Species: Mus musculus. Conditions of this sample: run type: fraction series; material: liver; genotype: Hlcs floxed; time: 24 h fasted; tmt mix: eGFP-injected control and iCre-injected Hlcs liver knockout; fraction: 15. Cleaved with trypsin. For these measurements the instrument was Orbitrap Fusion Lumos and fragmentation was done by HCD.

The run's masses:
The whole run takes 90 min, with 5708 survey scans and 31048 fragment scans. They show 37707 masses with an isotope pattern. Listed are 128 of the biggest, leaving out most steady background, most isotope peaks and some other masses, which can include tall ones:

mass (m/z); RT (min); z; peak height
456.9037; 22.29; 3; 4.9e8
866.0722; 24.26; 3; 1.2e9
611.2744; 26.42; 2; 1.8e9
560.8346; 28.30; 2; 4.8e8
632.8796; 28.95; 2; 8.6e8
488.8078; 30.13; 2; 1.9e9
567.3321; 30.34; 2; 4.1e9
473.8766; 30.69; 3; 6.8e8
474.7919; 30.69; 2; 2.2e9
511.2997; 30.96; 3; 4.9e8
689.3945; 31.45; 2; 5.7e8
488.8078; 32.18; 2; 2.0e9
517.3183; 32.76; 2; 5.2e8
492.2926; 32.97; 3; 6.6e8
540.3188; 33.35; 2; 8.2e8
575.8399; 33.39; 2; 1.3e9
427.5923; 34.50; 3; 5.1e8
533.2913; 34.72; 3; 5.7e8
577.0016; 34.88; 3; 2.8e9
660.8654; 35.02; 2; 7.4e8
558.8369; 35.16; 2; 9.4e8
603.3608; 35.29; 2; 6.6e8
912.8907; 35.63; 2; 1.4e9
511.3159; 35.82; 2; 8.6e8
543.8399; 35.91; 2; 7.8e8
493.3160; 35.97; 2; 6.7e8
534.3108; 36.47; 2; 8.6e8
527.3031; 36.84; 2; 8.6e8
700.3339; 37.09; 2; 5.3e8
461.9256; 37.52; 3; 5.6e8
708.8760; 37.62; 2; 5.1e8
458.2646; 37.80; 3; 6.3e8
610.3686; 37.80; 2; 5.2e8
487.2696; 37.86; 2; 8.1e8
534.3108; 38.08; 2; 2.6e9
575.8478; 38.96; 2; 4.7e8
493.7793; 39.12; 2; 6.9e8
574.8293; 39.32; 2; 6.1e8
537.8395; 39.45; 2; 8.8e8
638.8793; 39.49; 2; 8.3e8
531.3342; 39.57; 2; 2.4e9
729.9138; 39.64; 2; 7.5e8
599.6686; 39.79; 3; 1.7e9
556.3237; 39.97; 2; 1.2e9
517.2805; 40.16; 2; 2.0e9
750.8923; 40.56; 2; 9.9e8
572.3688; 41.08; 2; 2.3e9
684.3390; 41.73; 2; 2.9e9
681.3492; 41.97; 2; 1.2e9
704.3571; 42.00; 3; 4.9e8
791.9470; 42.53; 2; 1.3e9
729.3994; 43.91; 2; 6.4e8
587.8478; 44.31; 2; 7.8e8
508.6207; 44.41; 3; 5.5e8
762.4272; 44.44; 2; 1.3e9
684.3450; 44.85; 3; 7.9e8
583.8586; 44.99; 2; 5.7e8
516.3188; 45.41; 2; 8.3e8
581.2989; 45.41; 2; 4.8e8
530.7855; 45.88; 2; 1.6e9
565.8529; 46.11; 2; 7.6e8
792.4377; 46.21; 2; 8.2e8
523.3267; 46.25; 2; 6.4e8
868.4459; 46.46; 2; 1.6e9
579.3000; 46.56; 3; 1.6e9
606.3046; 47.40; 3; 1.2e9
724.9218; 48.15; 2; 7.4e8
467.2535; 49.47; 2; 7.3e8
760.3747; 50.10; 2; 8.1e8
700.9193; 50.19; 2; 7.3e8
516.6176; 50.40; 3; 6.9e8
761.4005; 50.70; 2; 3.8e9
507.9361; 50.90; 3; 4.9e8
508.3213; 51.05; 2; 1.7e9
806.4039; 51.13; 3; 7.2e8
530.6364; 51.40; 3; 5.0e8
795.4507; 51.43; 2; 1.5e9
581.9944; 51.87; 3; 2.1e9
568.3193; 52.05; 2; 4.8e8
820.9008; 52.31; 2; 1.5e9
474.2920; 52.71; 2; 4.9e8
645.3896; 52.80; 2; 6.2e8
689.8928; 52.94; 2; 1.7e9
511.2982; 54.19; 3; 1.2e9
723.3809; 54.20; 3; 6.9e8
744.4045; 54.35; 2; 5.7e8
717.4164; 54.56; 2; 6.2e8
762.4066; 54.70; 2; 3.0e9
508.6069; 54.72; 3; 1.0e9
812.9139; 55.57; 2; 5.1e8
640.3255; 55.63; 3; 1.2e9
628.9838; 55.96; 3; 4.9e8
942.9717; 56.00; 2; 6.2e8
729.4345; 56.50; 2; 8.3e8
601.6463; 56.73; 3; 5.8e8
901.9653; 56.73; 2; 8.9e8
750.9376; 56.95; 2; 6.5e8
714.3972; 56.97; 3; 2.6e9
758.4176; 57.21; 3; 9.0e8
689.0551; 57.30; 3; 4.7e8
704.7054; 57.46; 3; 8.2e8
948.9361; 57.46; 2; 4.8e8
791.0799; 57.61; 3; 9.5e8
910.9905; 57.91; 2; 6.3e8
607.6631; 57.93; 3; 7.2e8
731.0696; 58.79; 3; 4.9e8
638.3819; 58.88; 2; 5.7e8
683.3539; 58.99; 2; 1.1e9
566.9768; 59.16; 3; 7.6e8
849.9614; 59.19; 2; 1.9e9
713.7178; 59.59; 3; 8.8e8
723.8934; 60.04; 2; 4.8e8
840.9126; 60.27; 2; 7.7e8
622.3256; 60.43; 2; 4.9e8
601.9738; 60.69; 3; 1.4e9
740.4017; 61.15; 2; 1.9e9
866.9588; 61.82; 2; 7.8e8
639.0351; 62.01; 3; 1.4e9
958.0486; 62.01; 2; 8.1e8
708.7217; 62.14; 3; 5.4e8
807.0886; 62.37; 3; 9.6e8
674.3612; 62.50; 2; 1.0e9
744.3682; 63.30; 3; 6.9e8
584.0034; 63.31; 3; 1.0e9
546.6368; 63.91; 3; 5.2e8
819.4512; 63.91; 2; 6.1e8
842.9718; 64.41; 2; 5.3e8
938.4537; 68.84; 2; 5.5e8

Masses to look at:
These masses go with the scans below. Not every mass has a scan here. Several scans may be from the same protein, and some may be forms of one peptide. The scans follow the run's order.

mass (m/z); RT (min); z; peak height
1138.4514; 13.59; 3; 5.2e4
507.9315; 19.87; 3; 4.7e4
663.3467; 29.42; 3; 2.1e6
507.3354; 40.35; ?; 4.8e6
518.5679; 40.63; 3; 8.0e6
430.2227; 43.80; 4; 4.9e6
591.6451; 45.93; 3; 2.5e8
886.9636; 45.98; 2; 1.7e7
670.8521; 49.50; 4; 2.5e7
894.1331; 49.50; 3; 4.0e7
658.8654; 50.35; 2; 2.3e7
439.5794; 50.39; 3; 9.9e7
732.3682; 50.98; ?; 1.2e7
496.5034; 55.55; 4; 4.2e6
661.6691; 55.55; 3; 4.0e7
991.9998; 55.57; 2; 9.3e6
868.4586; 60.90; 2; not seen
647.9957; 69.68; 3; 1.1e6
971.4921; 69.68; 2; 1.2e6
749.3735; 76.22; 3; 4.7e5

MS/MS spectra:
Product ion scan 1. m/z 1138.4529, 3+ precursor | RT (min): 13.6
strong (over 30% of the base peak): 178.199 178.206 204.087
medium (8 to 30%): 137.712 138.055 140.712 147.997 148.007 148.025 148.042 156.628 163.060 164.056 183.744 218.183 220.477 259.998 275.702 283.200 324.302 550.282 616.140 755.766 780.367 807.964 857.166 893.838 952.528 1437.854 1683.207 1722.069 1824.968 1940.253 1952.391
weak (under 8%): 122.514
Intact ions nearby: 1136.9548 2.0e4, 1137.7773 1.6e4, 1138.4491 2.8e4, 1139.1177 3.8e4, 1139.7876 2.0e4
Call: no confident match

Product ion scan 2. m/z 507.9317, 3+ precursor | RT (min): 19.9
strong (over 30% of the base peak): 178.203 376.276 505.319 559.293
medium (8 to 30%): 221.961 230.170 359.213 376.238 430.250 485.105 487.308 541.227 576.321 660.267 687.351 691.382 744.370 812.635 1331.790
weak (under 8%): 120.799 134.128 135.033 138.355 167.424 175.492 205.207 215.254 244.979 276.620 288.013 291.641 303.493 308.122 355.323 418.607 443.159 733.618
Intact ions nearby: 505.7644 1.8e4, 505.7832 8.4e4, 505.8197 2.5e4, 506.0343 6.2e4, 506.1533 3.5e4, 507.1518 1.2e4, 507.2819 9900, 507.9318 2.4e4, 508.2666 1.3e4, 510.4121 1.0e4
Call: [TMT6plex]-EAEQGSGEEK[TMT6plex], probability 99%
Annotated peaks: tag ion 230.170, b1 359.213, y1 376.276, b2 430.250, y2-18 487.308, y2 505.319, b3 559.293, b4 687.351, y4 691.382, b5 744.370

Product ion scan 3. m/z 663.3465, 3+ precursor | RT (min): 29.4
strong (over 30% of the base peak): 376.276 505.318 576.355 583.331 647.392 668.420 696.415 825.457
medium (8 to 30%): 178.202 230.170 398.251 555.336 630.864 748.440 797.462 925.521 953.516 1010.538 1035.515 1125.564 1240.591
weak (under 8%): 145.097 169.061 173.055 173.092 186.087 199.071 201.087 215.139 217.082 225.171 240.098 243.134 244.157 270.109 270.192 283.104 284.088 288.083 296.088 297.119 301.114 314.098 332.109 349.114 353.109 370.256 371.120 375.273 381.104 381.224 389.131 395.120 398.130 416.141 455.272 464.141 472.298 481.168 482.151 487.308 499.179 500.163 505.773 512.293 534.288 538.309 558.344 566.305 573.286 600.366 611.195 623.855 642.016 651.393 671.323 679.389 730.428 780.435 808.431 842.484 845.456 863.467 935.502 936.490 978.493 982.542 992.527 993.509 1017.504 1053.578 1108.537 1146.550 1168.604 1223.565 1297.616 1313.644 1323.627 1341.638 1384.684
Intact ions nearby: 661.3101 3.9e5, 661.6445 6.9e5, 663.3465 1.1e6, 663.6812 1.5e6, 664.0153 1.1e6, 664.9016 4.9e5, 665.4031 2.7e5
Call: RLQGQLEQGDDTAAEK[TMT6plex], probability 99%
Annotated peaks: int. TA-28 145.097, int. GD 173.055, int. TA 173.092, int. QG 186.087, int. DT-18 199.071, int. AE 201.087, int. LE-28 215.139, int. DT 217.082, tag ion 230.170, int. LE 243.134, y2-18^2+ 244.157, b2 270.192, int. GDD 288.083, int. QGD 301.114, int. DDT-18 314.098, int. DDT 332.109, a3 370.256, y1 376.276, b3-17 381.224, int. GDDT 389.131, b3 398.251, int. QGDD 416.141, b4 455.272, y2-18 487.308, y2 505.318, b9^2+ 505.773, a5 555.336, y3-18 558.344, b5-17 566.305, y9-18^2+ 573.286, y3 576.355, b5 583.331, y4 647.392, a6 668.420, b12^2+ 671.323, b6-17 679.389, b6 696.415, y5-18 730.428, y5 748.440, a7 797.462, b7-17 808.431, b7 825.457, y6-18 845.456, y6 863.467, a8 925.521, b8-18 935.502, b8-17 936.490, b8 953.516, y7 978.493, a9 982.542, b9-18 992.527, b9-17 993.509, b9 1010.538, y8-18 1017.504, y8 1035.515, b10-17 1108.537, b10 1125.564, y9-17 1146.550, b11-17 1223.565, b11 1240.591, a12 1313.644, b12-18 1323.627, b12 1341.638

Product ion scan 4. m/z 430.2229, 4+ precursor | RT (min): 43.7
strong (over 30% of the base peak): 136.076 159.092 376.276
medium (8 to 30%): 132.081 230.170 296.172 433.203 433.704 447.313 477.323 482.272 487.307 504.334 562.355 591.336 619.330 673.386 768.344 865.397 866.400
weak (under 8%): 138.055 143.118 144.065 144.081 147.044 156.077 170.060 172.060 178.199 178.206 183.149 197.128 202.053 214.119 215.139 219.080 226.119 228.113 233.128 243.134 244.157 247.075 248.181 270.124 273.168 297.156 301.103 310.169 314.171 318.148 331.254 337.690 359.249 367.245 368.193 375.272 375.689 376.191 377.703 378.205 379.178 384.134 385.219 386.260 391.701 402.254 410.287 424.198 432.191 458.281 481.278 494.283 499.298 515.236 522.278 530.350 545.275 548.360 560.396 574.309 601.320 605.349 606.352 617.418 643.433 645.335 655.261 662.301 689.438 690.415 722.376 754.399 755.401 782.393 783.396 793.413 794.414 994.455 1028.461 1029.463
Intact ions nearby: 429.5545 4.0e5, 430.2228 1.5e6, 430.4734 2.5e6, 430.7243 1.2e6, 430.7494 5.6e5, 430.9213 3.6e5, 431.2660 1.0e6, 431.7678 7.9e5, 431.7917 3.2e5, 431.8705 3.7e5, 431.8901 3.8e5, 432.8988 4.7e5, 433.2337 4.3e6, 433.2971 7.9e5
Call: YPIRDHMDQWK[TMT6plex], probability 99%
Annotated peaks: imm Y 136.076, imm W 159.092, tag ion 230.170, a2 233.128, y2-17^2+ 273.168, y1-17 359.249, int. PIR 367.245, y1 376.276, int. DHM 384.134, int. IRD 385.219, b6^2+ 391.701, int. PIRD 482.272, int. IRDH 522.278, y2 562.355, int. PIRDH 619.330, b5 645.335, y3-17 673.386, y3 690.415, a6 754.399, b6 782.393, b6 isotope 783.396, b8 1028.461, b8 isotope 1029.463

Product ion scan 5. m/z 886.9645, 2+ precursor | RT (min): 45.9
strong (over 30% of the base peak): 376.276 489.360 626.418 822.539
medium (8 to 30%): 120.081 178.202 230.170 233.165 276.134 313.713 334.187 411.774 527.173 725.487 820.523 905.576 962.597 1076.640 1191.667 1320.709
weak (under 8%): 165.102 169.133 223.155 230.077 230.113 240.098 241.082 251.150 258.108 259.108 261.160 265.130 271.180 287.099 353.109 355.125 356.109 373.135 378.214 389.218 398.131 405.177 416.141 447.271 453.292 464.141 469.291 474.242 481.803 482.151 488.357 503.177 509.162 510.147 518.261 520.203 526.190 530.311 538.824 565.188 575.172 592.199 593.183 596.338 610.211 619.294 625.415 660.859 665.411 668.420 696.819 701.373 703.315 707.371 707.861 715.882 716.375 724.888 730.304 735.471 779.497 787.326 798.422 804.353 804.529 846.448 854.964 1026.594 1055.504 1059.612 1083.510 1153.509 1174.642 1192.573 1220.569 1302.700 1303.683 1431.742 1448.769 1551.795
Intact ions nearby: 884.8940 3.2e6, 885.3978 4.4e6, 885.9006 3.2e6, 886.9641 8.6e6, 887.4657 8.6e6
Call: LFQEDNGM[Oxidation]PVHLK[TMT6plex], probability 99%
Annotated peaks: imm F 120.081, int. HL-28 223.155, int. DN 230.077, int. QE-28 230.113, tag ion 230.170, a2 233.165, int. QE-18 240.098, int. HL 251.150, int. QE 258.108, b2 261.160, int. FQ 276.134, int. DNG 287.099, int. PVH 334.187, int. QED-18 355.125, int. QED 373.135, y1 376.276, b3 389.218, int. FQE 405.177, int. EDNG 416.141, int. PVHL 447.271, y2 489.360, b4 518.261, int. FQED 520.203, y3 626.418, y4 725.487, b6-17 730.304, b7-17 787.326, b7 804.353, y5 822.539, parent-64^2+ 854.964, y6-64 905.576, y7-64 962.597, y7 1026.594, y8-64 1076.640, b10-64 1083.510, y9-64 1191.667, b11-64 1220.569, y10-64 1320.709, y11-64 1448.769

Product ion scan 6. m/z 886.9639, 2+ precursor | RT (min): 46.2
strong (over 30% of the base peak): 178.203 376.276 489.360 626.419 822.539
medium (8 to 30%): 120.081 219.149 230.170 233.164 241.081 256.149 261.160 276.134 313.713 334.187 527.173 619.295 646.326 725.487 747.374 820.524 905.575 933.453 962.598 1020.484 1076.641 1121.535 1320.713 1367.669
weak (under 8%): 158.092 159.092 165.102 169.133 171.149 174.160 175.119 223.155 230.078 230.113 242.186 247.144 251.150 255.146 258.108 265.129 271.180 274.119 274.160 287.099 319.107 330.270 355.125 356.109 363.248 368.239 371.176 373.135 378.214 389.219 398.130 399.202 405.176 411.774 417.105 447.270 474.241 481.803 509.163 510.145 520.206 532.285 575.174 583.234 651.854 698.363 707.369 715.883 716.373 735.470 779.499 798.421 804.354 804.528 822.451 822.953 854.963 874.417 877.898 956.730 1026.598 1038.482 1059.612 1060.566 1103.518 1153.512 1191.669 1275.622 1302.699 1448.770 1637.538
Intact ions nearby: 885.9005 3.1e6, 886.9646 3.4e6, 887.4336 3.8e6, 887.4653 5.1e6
Same precursor as scan 5 and at about the same time. Recurring here: scan 5's b3, b7, y1, y2, y3, y4, y5 and y7.
Call: LFQEDNGM[Oxidation]PVHLK[TMT6plex], probability 99%
Annotated peaks: imm F 120.081, int. HL-28 223.155, int. DN 230.078, int. QE-28 230.113, tag ion 230.170, a2 233.164, int. HL 251.150, int. QE 258.108, b2 261.160, int. FQ 276.134, int. DNG 287.099, int. NGM[Oxidation] 319.107, int. PVH 334.187, int. QED-18 355.125, int. QED 373.135, y1 376.276, b3 389.219, int. FQE 405.176, int. PVHL 447.270, y2 489.360, int. FQED 520.206, y3 626.419, y4 725.487, b7 804.354, y5 822.539, parent-64^2+ 854.963, y6-64 905.575, y7-64 962.598, y7 1026.598, y8-64 1076.641, y9-64 1191.669, y10-64 1320.713, y11-64 1448.770

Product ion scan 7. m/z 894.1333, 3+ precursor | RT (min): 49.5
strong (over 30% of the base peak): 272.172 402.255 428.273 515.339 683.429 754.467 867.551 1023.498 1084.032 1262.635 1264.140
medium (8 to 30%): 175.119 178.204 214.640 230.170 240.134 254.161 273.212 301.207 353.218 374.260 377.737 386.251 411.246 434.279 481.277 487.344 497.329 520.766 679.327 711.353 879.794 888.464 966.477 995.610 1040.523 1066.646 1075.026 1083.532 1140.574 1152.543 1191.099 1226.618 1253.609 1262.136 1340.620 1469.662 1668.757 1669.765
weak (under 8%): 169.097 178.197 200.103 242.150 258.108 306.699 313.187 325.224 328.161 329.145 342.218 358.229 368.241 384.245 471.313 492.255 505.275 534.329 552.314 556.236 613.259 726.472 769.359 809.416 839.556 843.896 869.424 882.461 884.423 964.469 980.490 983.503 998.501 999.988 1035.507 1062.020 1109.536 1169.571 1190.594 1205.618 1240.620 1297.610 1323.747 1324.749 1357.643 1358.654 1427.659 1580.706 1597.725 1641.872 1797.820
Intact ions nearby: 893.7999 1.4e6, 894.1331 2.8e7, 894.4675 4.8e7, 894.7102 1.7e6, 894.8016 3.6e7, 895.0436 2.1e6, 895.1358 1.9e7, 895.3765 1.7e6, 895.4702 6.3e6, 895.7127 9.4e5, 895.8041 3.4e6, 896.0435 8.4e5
Call: [TMT6plex]-ATIPAALQAQESTEGPGTGQDRPR, probability 99%
Annotated peaks: int. PA 169.097, y1 175.119, int. QA 200.103, y3^2+ 214.640, tag ion 230.170, int. PAA 240.134, int. LQ 242.150, y2-18 254.161, int. QE 258.108, y2 272.172, a1 273.212, b1 301.207, int. ALQ 313.187, int. QAQ 328.161, int. AQE 329.145, int. IPAA 353.218, a2 374.260, b2-18 384.245, b2 402.255, y3-17 411.246, y3 428.273, int. PAALQ 481.277, a3 487.344, y9^2+ 492.255, b3-18 497.329, b3 515.339, y10^2+ 520.766, int. PAALQA 552.314, int. PGTGQD 556.236, y13^2+ 679.327, b5 683.429, y6-17 711.353, a6 726.472, b6 754.467, a7 839.556, b7 867.551, y8-17 869.424, parent-17^3+ 888.464, y9-17 966.477, y9 983.503, b8 995.610, y10-17 1023.498, y10 1040.523, b9 1066.646, y21-17^2+ 1075.026, y21^2+ 1083.532, y11-17 1152.543, y11 1169.571, y23^2+ 1190.594, b11 1323.747, b11 isotope 1324.749, y13-17 1340.620, y13 1357.643, y13 isotope 1358.654, y14-17 1469.662, y15-17 1597.725, y16-17 1668.757, y16-17 isotope 1669.765

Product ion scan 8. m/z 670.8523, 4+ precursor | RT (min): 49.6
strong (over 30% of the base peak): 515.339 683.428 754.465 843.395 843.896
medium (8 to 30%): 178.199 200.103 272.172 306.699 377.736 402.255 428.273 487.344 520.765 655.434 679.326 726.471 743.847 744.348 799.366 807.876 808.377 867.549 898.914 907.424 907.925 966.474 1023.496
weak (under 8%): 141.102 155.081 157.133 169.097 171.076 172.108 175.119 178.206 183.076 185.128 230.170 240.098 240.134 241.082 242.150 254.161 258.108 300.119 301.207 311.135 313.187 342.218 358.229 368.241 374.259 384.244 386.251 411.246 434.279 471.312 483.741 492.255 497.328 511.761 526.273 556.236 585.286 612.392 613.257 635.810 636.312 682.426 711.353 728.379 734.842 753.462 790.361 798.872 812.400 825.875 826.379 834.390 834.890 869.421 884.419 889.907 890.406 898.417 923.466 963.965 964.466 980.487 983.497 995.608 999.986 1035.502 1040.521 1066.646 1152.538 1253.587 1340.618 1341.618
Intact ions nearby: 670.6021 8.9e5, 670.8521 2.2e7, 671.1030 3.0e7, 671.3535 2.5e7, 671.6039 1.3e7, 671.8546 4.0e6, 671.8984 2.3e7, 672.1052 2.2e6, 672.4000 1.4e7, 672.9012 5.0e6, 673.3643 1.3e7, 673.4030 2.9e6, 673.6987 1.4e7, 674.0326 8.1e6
The same neutral mass as scan 7, in a different charge state and at about the same time. The peaks in common include that scan's y1, y2, y3, y9, y9^2+, y10, y10^2+ and y13^2+.
Call: [TMT6plex]-ATIPAALQAQESTEGPGTGQDRPR, probability 99%
Annotated peaks: int. PA-28 141.102, int. GP 155.081, int. AL-28 157.133, int. PA 169.097, int. QA-28 172.108, y1 175.119, int. AL 185.128, int. QA 200.103, tag ion 230.170, int. QE-18 240.098, int. PAA 240.134, int. LQ 242.150, y2-18 254.161, int. QE 258.108, y2 272.172, b1 301.207, int. ALQ 313.187, a2 374.259, b2-18 384.244, b2 402.255, y3-17 411.246, y3 428.273, y9-17^2+ 483.741, a3 487.344, y9^2+ 492.255, b3-18 497.328, y10-18^2+ 511.761, b3 515.339, y10^2+ 520.765, y4-17 526.273, int. PGTGQD 556.236, y11^2+ 585.286, b4 612.392, y12^2+ 635.810, y12^2+ isotope 636.312, a5 655.434, y13^2+ 679.326, b5 683.428, y6-17 711.353, a6 726.471, y6 728.379, y14-18^2+ 734.842, y14^2+ 743.847, y14^2+ isotope 744.348, b6 754.465, y15-18^2+ 798.872, y15-17^2+ 799.366, y15^2+ 807.876, y15^2+ isotope 808.377, y7-17 812.400, y16-18^2+ 834.390, y16-18^2+ isotope 834.890, y16^2+ 843.395, y16^2+ isotope 843.896, b7 867.549, y8-17 869.421, y17-18^2+ 898.417, y17-17^2+ 898.914, y17^2+ 907.424, y17^2+ isotope 907.925, y18^2+ 963.965, y18^2+ isotope 964.466, y9-17 966.474, y9 983.497, b8 995.608, y10-17 1023.496, y10 1040.521, b9 1066.646, y11-17 1152.538, y12-17 1253.587, y13-17 1340.618, y13-17 isotope 1341.618

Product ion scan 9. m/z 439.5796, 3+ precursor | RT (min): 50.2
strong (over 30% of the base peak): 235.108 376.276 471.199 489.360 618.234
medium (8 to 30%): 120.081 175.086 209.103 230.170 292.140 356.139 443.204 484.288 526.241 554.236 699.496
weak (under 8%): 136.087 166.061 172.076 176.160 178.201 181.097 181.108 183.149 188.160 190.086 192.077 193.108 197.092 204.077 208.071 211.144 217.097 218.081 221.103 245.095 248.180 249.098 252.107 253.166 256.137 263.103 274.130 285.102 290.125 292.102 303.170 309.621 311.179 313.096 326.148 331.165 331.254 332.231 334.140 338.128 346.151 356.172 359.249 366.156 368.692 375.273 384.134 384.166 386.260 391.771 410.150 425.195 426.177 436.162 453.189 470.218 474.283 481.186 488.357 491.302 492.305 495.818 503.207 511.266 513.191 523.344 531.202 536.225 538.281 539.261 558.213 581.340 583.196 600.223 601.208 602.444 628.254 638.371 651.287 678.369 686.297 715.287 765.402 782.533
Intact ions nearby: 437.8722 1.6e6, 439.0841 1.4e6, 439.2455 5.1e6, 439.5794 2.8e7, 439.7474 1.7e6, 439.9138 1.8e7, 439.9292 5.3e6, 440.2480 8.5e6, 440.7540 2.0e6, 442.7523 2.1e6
Call: DFAHM[Oxidation]PLLK[TMT6plex], probability 99%
Annotated peaks: imm F 120.081, int. AH-28 181.108, int. PL-28 183.149, int. AH 209.103, int. PL 211.144, tag ion 230.170, a2 235.108, b2-18 245.095, b2 263.103, int. HM[Oxidation] 285.102, b5^2+ 309.621, b3 334.140, int. AHM[Oxidation] 356.139, int. FAH 356.172, y1-17 359.249, y1 376.276, a4 443.204, b4-18 453.189, b4 471.199, y2 489.360, int. FAHM[Oxidation] 503.207, b5-64 554.236, b5-18 600.223, y3 602.444, b5 618.234, b6-64 651.287, y4 699.496, b6 715.287, y5-64 782.533

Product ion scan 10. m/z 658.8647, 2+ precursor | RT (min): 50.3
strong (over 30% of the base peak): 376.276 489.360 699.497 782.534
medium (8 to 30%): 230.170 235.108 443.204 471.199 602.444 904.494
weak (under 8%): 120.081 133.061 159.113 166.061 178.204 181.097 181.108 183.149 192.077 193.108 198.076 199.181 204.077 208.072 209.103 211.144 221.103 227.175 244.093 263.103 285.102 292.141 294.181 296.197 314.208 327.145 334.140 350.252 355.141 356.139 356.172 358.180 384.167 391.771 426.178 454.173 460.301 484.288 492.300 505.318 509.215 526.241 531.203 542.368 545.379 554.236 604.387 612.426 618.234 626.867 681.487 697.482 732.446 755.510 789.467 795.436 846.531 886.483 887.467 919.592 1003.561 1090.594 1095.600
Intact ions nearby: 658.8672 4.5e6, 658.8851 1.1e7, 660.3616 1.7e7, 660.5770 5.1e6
Same neutral mass as scan 9, in a different charge state and at about the same time. Shared peaks include that scan's b2, b3, b4, b5, y1, y2, y3 and y4.
Call: DFAHM[Oxidation]PLLK[TMT6plex], probability 99%
Annotated peaks: imm F 120.081, int. AH-28 181.108, int. PL-28 183.149, int. LL-28 199.181, int. AH 209.103, int. PL 211.144, int. LL 227.175, tag ion 230.170, a2 235.108, b2 263.103, int. HM[Oxidation] 285.102, b3 334.140, y4^2+ 350.252, int. AHM[Oxidation] 356.139, int. FAH 356.172, int. M[Oxidation]PL 358.180, y1 376.276, a4 443.204, y6-64^2+ 460.301, b4 471.199, y2 489.360, y6^2+ 492.300, b5-64 554.236, y3 602.444, b5 618.234, parent-64^2+ 626.867, y4-18 681.487, y4 699.497, y5-64 782.534, y5 846.531, y6-64 919.592

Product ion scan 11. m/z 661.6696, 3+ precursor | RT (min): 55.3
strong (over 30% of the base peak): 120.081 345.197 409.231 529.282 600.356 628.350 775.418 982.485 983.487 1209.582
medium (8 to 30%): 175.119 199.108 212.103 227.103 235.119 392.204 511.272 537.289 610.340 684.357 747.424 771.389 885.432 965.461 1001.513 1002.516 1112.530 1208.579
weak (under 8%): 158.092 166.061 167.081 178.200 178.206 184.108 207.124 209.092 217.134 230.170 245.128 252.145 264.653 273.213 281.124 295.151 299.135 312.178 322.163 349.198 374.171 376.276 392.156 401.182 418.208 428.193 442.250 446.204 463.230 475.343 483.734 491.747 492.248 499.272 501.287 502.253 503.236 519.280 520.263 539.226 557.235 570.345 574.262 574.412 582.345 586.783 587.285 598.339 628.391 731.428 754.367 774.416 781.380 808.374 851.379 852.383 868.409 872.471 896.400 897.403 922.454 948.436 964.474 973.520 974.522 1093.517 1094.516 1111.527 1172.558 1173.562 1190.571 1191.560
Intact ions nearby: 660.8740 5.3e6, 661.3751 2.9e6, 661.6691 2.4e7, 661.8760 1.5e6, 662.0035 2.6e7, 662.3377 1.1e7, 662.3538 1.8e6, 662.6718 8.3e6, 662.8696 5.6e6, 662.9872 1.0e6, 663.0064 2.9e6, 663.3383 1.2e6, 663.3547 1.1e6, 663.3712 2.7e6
Call: [TMT6plex]-DPSVFPEPNSFQPHR, probability 99%
Annotated peaks: imm F 120.081, y1-17 158.092, y1 175.119, int. PN-28 184.108, int. PE-28 199.108, int. PH-28 207.124, int. PE-18 209.092, int. PN 212.103, int. FP-28 217.134, int. PE 227.103, tag ion 230.170, int. PH 235.119, int. FP 245.128, int. PNS-18 281.124, y2-17 295.151, int. PNS 299.135, y2 312.178, b1 345.197, int. FPE 374.171, y3-17 392.204, y3 409.231, b2 442.250, int. PNSF 446.204, y8^2+ 491.747, a3 501.287, b3-18 511.272, y4-18 519.280, y4-17 520.263, b3 529.282, y4 537.289, int. PNSFQ 574.262, a4 600.356, b4-18 610.340, b4 628.350, y5 684.357, a5 747.424, y6-17 754.367, y6 771.389, b5 775.418, y7-17 868.409, b6 872.471, y7 885.432, y8-18 964.474, y8-17 965.461, a7 973.520, a7 isotope 974.522, y8 982.485, y8 isotope 983.487, b7 1001.513, b7 isotope 1002.516, y9-18 1093.517, y9 1111.527, y10-18 1190.571, y10-17 1191.560, y10 1208.579

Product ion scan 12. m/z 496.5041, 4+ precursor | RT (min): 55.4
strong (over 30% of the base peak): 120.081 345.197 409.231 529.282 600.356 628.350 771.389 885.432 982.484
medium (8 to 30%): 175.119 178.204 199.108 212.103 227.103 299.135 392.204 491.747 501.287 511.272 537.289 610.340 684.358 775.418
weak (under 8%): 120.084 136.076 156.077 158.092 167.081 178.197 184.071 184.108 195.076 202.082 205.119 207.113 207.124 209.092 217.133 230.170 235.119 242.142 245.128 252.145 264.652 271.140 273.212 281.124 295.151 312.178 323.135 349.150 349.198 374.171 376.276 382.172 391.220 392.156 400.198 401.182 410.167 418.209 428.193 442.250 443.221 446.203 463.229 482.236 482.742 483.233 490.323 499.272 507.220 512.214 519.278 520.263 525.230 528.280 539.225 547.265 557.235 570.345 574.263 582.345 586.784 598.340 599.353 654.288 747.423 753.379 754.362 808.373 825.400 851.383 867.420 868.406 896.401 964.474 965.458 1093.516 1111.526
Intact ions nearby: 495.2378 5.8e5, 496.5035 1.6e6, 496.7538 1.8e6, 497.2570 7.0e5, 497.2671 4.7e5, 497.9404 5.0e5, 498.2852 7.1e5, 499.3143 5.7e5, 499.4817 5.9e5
The same neutral mass as scan 11, in a different charge state and at about the same time. Recurring here: that scan's y3, y4, y5, y6, y7, y8, y8^2+ and y9.
Call: [TMT6plex]-DPSVFPEPNSFQPHR, probability 99%
Annotated peaks: imm F 120.081, y1-17 158.092, y1 175.119, int. NS-18 184.071, int. PN-28 184.108, int. PE-28 199.108, int. NS 202.082, y3^2+ 205.119, int. PH-28 207.124, int. PE-18 209.092, int. PN 212.103, int. FP-28 217.133, int. PE 227.103, tag ion 230.170, int. PH 235.119, int. FP 245.128, int. PNS-18 281.124, y2-17 295.151, int. PNS 299.135, y2 312.178, b1 345.197, int. NSF 349.150, int. FPE 374.171, y3-18 391.220, y3-17 392.204, y3 409.231, b2 442.250, y7^2+ 443.221, int. PNSF 446.203, y8-18^2+ 482.742, y8-17^2+ 483.233, y8^2+ 491.747, a3 501.287, b3-18 511.272, y4-18 519.278, y4-17 520.263, int. PEPNS 525.230, int. PSVFP 528.280, b3 529.282, y4 537.289, y9-18^2+ 547.265, int. PNSFQ 574.263, a4 600.356, b4-18 610.340, b4 628.350, y5 684.358, a5 747.423, y6-18 753.379, y6-17 754.362, y6 771.389, b5 775.418, y7-18 867.420, y7-17 868.406, y7 885.432, y8-18 964.474, y8-17 965.458, y8 982.484, y9-18 1093.516, y9 1111.526

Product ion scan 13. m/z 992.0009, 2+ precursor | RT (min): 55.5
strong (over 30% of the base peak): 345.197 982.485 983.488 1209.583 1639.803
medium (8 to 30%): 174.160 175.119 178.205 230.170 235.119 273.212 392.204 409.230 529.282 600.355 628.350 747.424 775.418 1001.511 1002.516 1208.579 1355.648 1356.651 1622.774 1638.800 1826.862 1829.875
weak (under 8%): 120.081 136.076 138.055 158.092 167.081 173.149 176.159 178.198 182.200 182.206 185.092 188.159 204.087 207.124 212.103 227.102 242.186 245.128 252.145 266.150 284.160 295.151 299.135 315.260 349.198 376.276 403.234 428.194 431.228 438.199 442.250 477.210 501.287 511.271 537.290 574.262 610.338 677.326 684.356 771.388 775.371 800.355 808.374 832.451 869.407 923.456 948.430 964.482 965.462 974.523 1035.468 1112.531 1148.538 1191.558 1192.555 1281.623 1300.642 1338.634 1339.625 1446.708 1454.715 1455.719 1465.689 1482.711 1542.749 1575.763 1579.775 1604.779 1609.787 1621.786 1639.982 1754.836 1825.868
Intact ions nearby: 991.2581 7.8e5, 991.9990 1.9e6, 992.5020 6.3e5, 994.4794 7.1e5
The same neutral mass as scan 12, in a different charge state and at about the same time. Shared peaks include scan 12's b4, b5, y1, y3, y4, y5, y6 and y8.
Call: [TMT6plex]-DPSVFPEPNSFQPHR, probability 99%
Annotated peaks: imm F 120.081, y1-17 158.092, int. PS-18 167.081, y1 175.119, int. PS 185.092, int. PH-28 207.124, int. PN 212.103, int. PE 227.102, tag ion 230.170, int. PH 235.119, int. FP 245.128, int. PSV-18 266.150, int. PSV 284.160, y2-17 295.151, int. PNS 299.135, b1 345.197, y3-17 392.204, y3 409.230, int. PSVF 431.228, int. PEPN 438.199, b2 442.250, int. NSFQ 477.210, a3 501.287, b3-18 511.271, b3 529.282, y4 537.290, int. PNSFQ 574.262, a4 600.355, b4-18 610.338, b4 628.350, y5 684.356, a5 747.424, y6 771.388, b5 775.418, y8-18 964.482, y8-17 965.462, y8 982.485, parent-17^2+ 983.488, b7 1001.511, y10-17 1191.558, y10-17 isotope 1192.555, y10 1208.579, b10-18 1281.623, y11 1355.648, b11 1446.708, y12 1454.715, y14-17 1621.786, y14 1638.800

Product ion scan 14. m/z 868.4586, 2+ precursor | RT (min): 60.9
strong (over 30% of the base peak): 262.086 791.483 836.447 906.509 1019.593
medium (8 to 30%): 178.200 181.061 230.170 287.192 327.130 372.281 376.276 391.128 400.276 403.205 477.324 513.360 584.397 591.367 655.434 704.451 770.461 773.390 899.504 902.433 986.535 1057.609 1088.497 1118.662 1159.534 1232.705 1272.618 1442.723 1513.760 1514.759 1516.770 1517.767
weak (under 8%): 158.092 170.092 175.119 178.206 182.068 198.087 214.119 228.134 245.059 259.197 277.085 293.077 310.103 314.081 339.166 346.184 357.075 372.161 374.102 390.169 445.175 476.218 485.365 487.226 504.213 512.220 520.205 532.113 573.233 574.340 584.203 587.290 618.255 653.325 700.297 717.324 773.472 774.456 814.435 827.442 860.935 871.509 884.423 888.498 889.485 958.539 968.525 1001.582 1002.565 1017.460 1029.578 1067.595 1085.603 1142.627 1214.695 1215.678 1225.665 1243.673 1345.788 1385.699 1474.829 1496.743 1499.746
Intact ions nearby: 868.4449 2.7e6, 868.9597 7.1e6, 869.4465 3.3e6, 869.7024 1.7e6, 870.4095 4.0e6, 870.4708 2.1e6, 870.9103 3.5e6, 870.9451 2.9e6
Call: NM[Oxidation]ELNVLDSLNTK[TMT6plex], probability 99%
Annotated peaks: b2-64 198.087, tag ion 230.170, b2-17 245.059, b2 262.086, b3-64 327.130, int. M[Oxidation]EL-18 372.161, b3-17 374.102, y1 376.276, int. M[Oxidation]EL 390.169, b3 391.128, a4 476.218, y2 477.324, b4 504.213, y3-17 574.340, y3 591.367, b5 618.255, b6-64 653.325, b6-17 700.297, y4 704.451, b6 717.324, y5-18 773.472, y5-17 774.456, y5 791.483, y6-18 888.498, y6-17 889.485, y6 906.509, y7-18 1001.582, y7-17 1002.565, y7 1019.593, y8 1118.662, y9-18 1214.695, y9-17 1215.678, y9 1232.705, y10 1345.788, y11 1474.829

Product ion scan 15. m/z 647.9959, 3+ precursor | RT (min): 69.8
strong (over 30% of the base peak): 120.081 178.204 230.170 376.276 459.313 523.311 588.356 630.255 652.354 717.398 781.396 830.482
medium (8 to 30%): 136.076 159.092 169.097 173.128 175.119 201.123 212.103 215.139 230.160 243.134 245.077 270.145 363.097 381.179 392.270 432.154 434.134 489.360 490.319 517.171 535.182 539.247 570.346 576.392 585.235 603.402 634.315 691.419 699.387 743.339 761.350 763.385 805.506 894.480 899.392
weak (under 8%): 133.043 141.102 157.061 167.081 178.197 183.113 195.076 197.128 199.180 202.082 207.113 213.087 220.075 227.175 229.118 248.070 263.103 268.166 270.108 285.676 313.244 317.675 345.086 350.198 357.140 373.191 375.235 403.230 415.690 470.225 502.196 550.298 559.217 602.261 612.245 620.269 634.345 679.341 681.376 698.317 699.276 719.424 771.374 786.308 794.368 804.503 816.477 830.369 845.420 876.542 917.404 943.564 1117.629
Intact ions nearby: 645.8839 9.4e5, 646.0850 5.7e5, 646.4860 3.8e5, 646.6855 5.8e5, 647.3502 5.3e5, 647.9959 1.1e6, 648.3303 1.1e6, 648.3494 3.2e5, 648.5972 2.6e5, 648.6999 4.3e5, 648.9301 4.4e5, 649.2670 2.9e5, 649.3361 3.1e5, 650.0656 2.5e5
Call: C[Carbamidomethyl]SDATLLSSLLEEM[Oxidation]K[TMT6plex], probability 99%
Annotated peaks: a1 133.043, a2 220.075, tag ion 230.170, b2 248.070, y3-18^2+ 317.675, b3-18 345.086, b3 363.097, y1 376.276, b4 434.134, y2-64 459.313, b5-18 517.171, y2 523.311, b5 535.182, y3-64 588.356, b6-18 630.255, y3-18 634.345, y3 652.354, y4-64 717.398, b7-18 743.339, b7 761.350, y4-18 763.385, y4 781.396, b8-18 830.369, y5-64 830.482, y5 894.480, b9-18 917.404, y6-64 943.564, y8-64 1117.629

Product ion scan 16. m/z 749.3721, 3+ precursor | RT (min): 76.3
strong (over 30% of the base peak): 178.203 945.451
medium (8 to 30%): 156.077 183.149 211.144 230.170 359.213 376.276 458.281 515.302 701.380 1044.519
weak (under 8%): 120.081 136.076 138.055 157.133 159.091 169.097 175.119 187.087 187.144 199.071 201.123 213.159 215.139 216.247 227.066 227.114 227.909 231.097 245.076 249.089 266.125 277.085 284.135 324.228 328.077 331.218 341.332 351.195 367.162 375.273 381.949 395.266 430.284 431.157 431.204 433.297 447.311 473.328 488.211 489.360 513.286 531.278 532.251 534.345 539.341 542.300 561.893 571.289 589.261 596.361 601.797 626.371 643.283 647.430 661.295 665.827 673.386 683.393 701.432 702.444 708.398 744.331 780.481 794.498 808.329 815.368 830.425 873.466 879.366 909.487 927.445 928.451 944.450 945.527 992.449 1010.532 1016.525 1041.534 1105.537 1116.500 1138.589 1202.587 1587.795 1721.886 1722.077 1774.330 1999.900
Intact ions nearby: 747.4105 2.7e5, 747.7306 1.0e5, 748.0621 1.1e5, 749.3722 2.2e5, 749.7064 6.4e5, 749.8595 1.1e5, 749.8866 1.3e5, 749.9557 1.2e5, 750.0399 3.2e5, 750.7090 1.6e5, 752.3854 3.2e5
Call: [TMT6plex]-EVGWEDVPIIAM[Oxidation]ETFGAH, probability 99%
Annotated peaks: imm F 120.081, y1 156.077, imm W 159.091, int. PI-28 183.149, int. PI 211.144, int. ED-18 227.066, y2 227.114, tag ion 230.170, int. ET 231.097, int. ED 245.076, int. M[Oxidation]E-28 249.089, y3-18 266.125, int. M[Oxidation]E 277.085, y3 284.135, int. PII 324.228, a1 331.218, b1 359.213, int. PIIA 395.266, a2 430.284, int. WED 431.157, y4 431.204, b2 458.281, b3 515.302, y5 532.251, int. PIIAM[Oxidation] 542.300, y11^2+ 601.797, y6-18 643.283, y6 661.295, a4 673.386, b4 701.380, y7-64 744.331, y7 808.329, y8-64 815.368, b5 830.425, y8 879.366, b6-18 927.445, y9-64 928.451, y17^2+ 944.450, b6 945.451, y9 992.449, a7 1016.525, y10-64 1041.534, b7 1044.519, y10 1105.537, y11-64 1138.589, y11 1202.587

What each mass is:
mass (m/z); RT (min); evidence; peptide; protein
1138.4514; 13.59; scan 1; not assigned; -
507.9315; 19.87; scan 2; [TMT6plex]-EAEQGSGEEK[TMT6plex]; Abcf1
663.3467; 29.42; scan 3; RLQGQLEQGDDTAAEK[TMT6plex]; Abcf1
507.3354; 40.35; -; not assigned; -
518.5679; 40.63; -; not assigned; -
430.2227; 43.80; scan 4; YPIRDHMDQWK[TMT6plex]; Cyp27a1
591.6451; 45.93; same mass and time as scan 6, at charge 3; LFQEDNGM[Oxidation]PVHLK[TMT6plex]; Cox7a2
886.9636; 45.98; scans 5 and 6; LFQEDNGM[Oxidation]PVHLK[TMT6plex]; Cox7a2
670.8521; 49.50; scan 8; [TMT6plex]-ATIPAALQAQESTEGPGTGQDRPR; Cyp27a1
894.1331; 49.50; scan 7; [TMT6plex]-ATIPAALQAQESTEGPGTGQDRPR; Cyp27a1
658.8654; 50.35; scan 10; DFAHM[Oxidation]PLLK[TMT6plex]; Cyp27a1
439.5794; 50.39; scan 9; DFAHM[Oxidation]PLLK[TMT6plex]; Cyp27a1
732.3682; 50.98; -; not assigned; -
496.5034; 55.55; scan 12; [TMT6plex]-DPSVFPEPNSFQPHR; Cyp27a1
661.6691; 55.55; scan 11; [TMT6plex]-DPSVFPEPNSFQPHR; Cyp27a1
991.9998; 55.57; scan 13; [TMT6plex]-DPSVFPEPNSFQPHR; Cyp27a1
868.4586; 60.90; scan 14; NM[Oxidation]ELNVLDSLNTK[TMT6plex]; Ap3d1
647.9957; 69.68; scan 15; C[Carbamidomethyl]SDATLLSSLLEEM[Oxidation]K[TMT6plex]; Ap3d1
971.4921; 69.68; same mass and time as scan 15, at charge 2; C[Carbamidomethyl]SDATLLSSLLEEM[Oxidation]K[TMT6plex]; Ap3d1
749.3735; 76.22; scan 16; [TMT6plex]-EVGWEDVPIIAM[Oxidation]ETFGAH; Sds

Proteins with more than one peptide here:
- Scans 2 and 3: 2 peptides of ATP-binding cassette sub-family F member 1 (Abcf1, Q6P542). These scans cover residues 220-229 and 388-403 of its 837 residues.
- Scans 4, 7, 8, 9, 10, 11, 12 and 13: 4 peptides of Sterol 26-hydroxylase, mitochondrial (Cyp27a1, Q9DBG1). These scans cover residues 32-55, 126-136, 381-389 and 437-451 of its 533 residues.
- Scans 14 and 15: 2 peptides of AP-3 complex subunit delta-1 (Ap3d1, O54774). These scans cover residues 1009-1021 and 1179-1193 of its 1199 residues.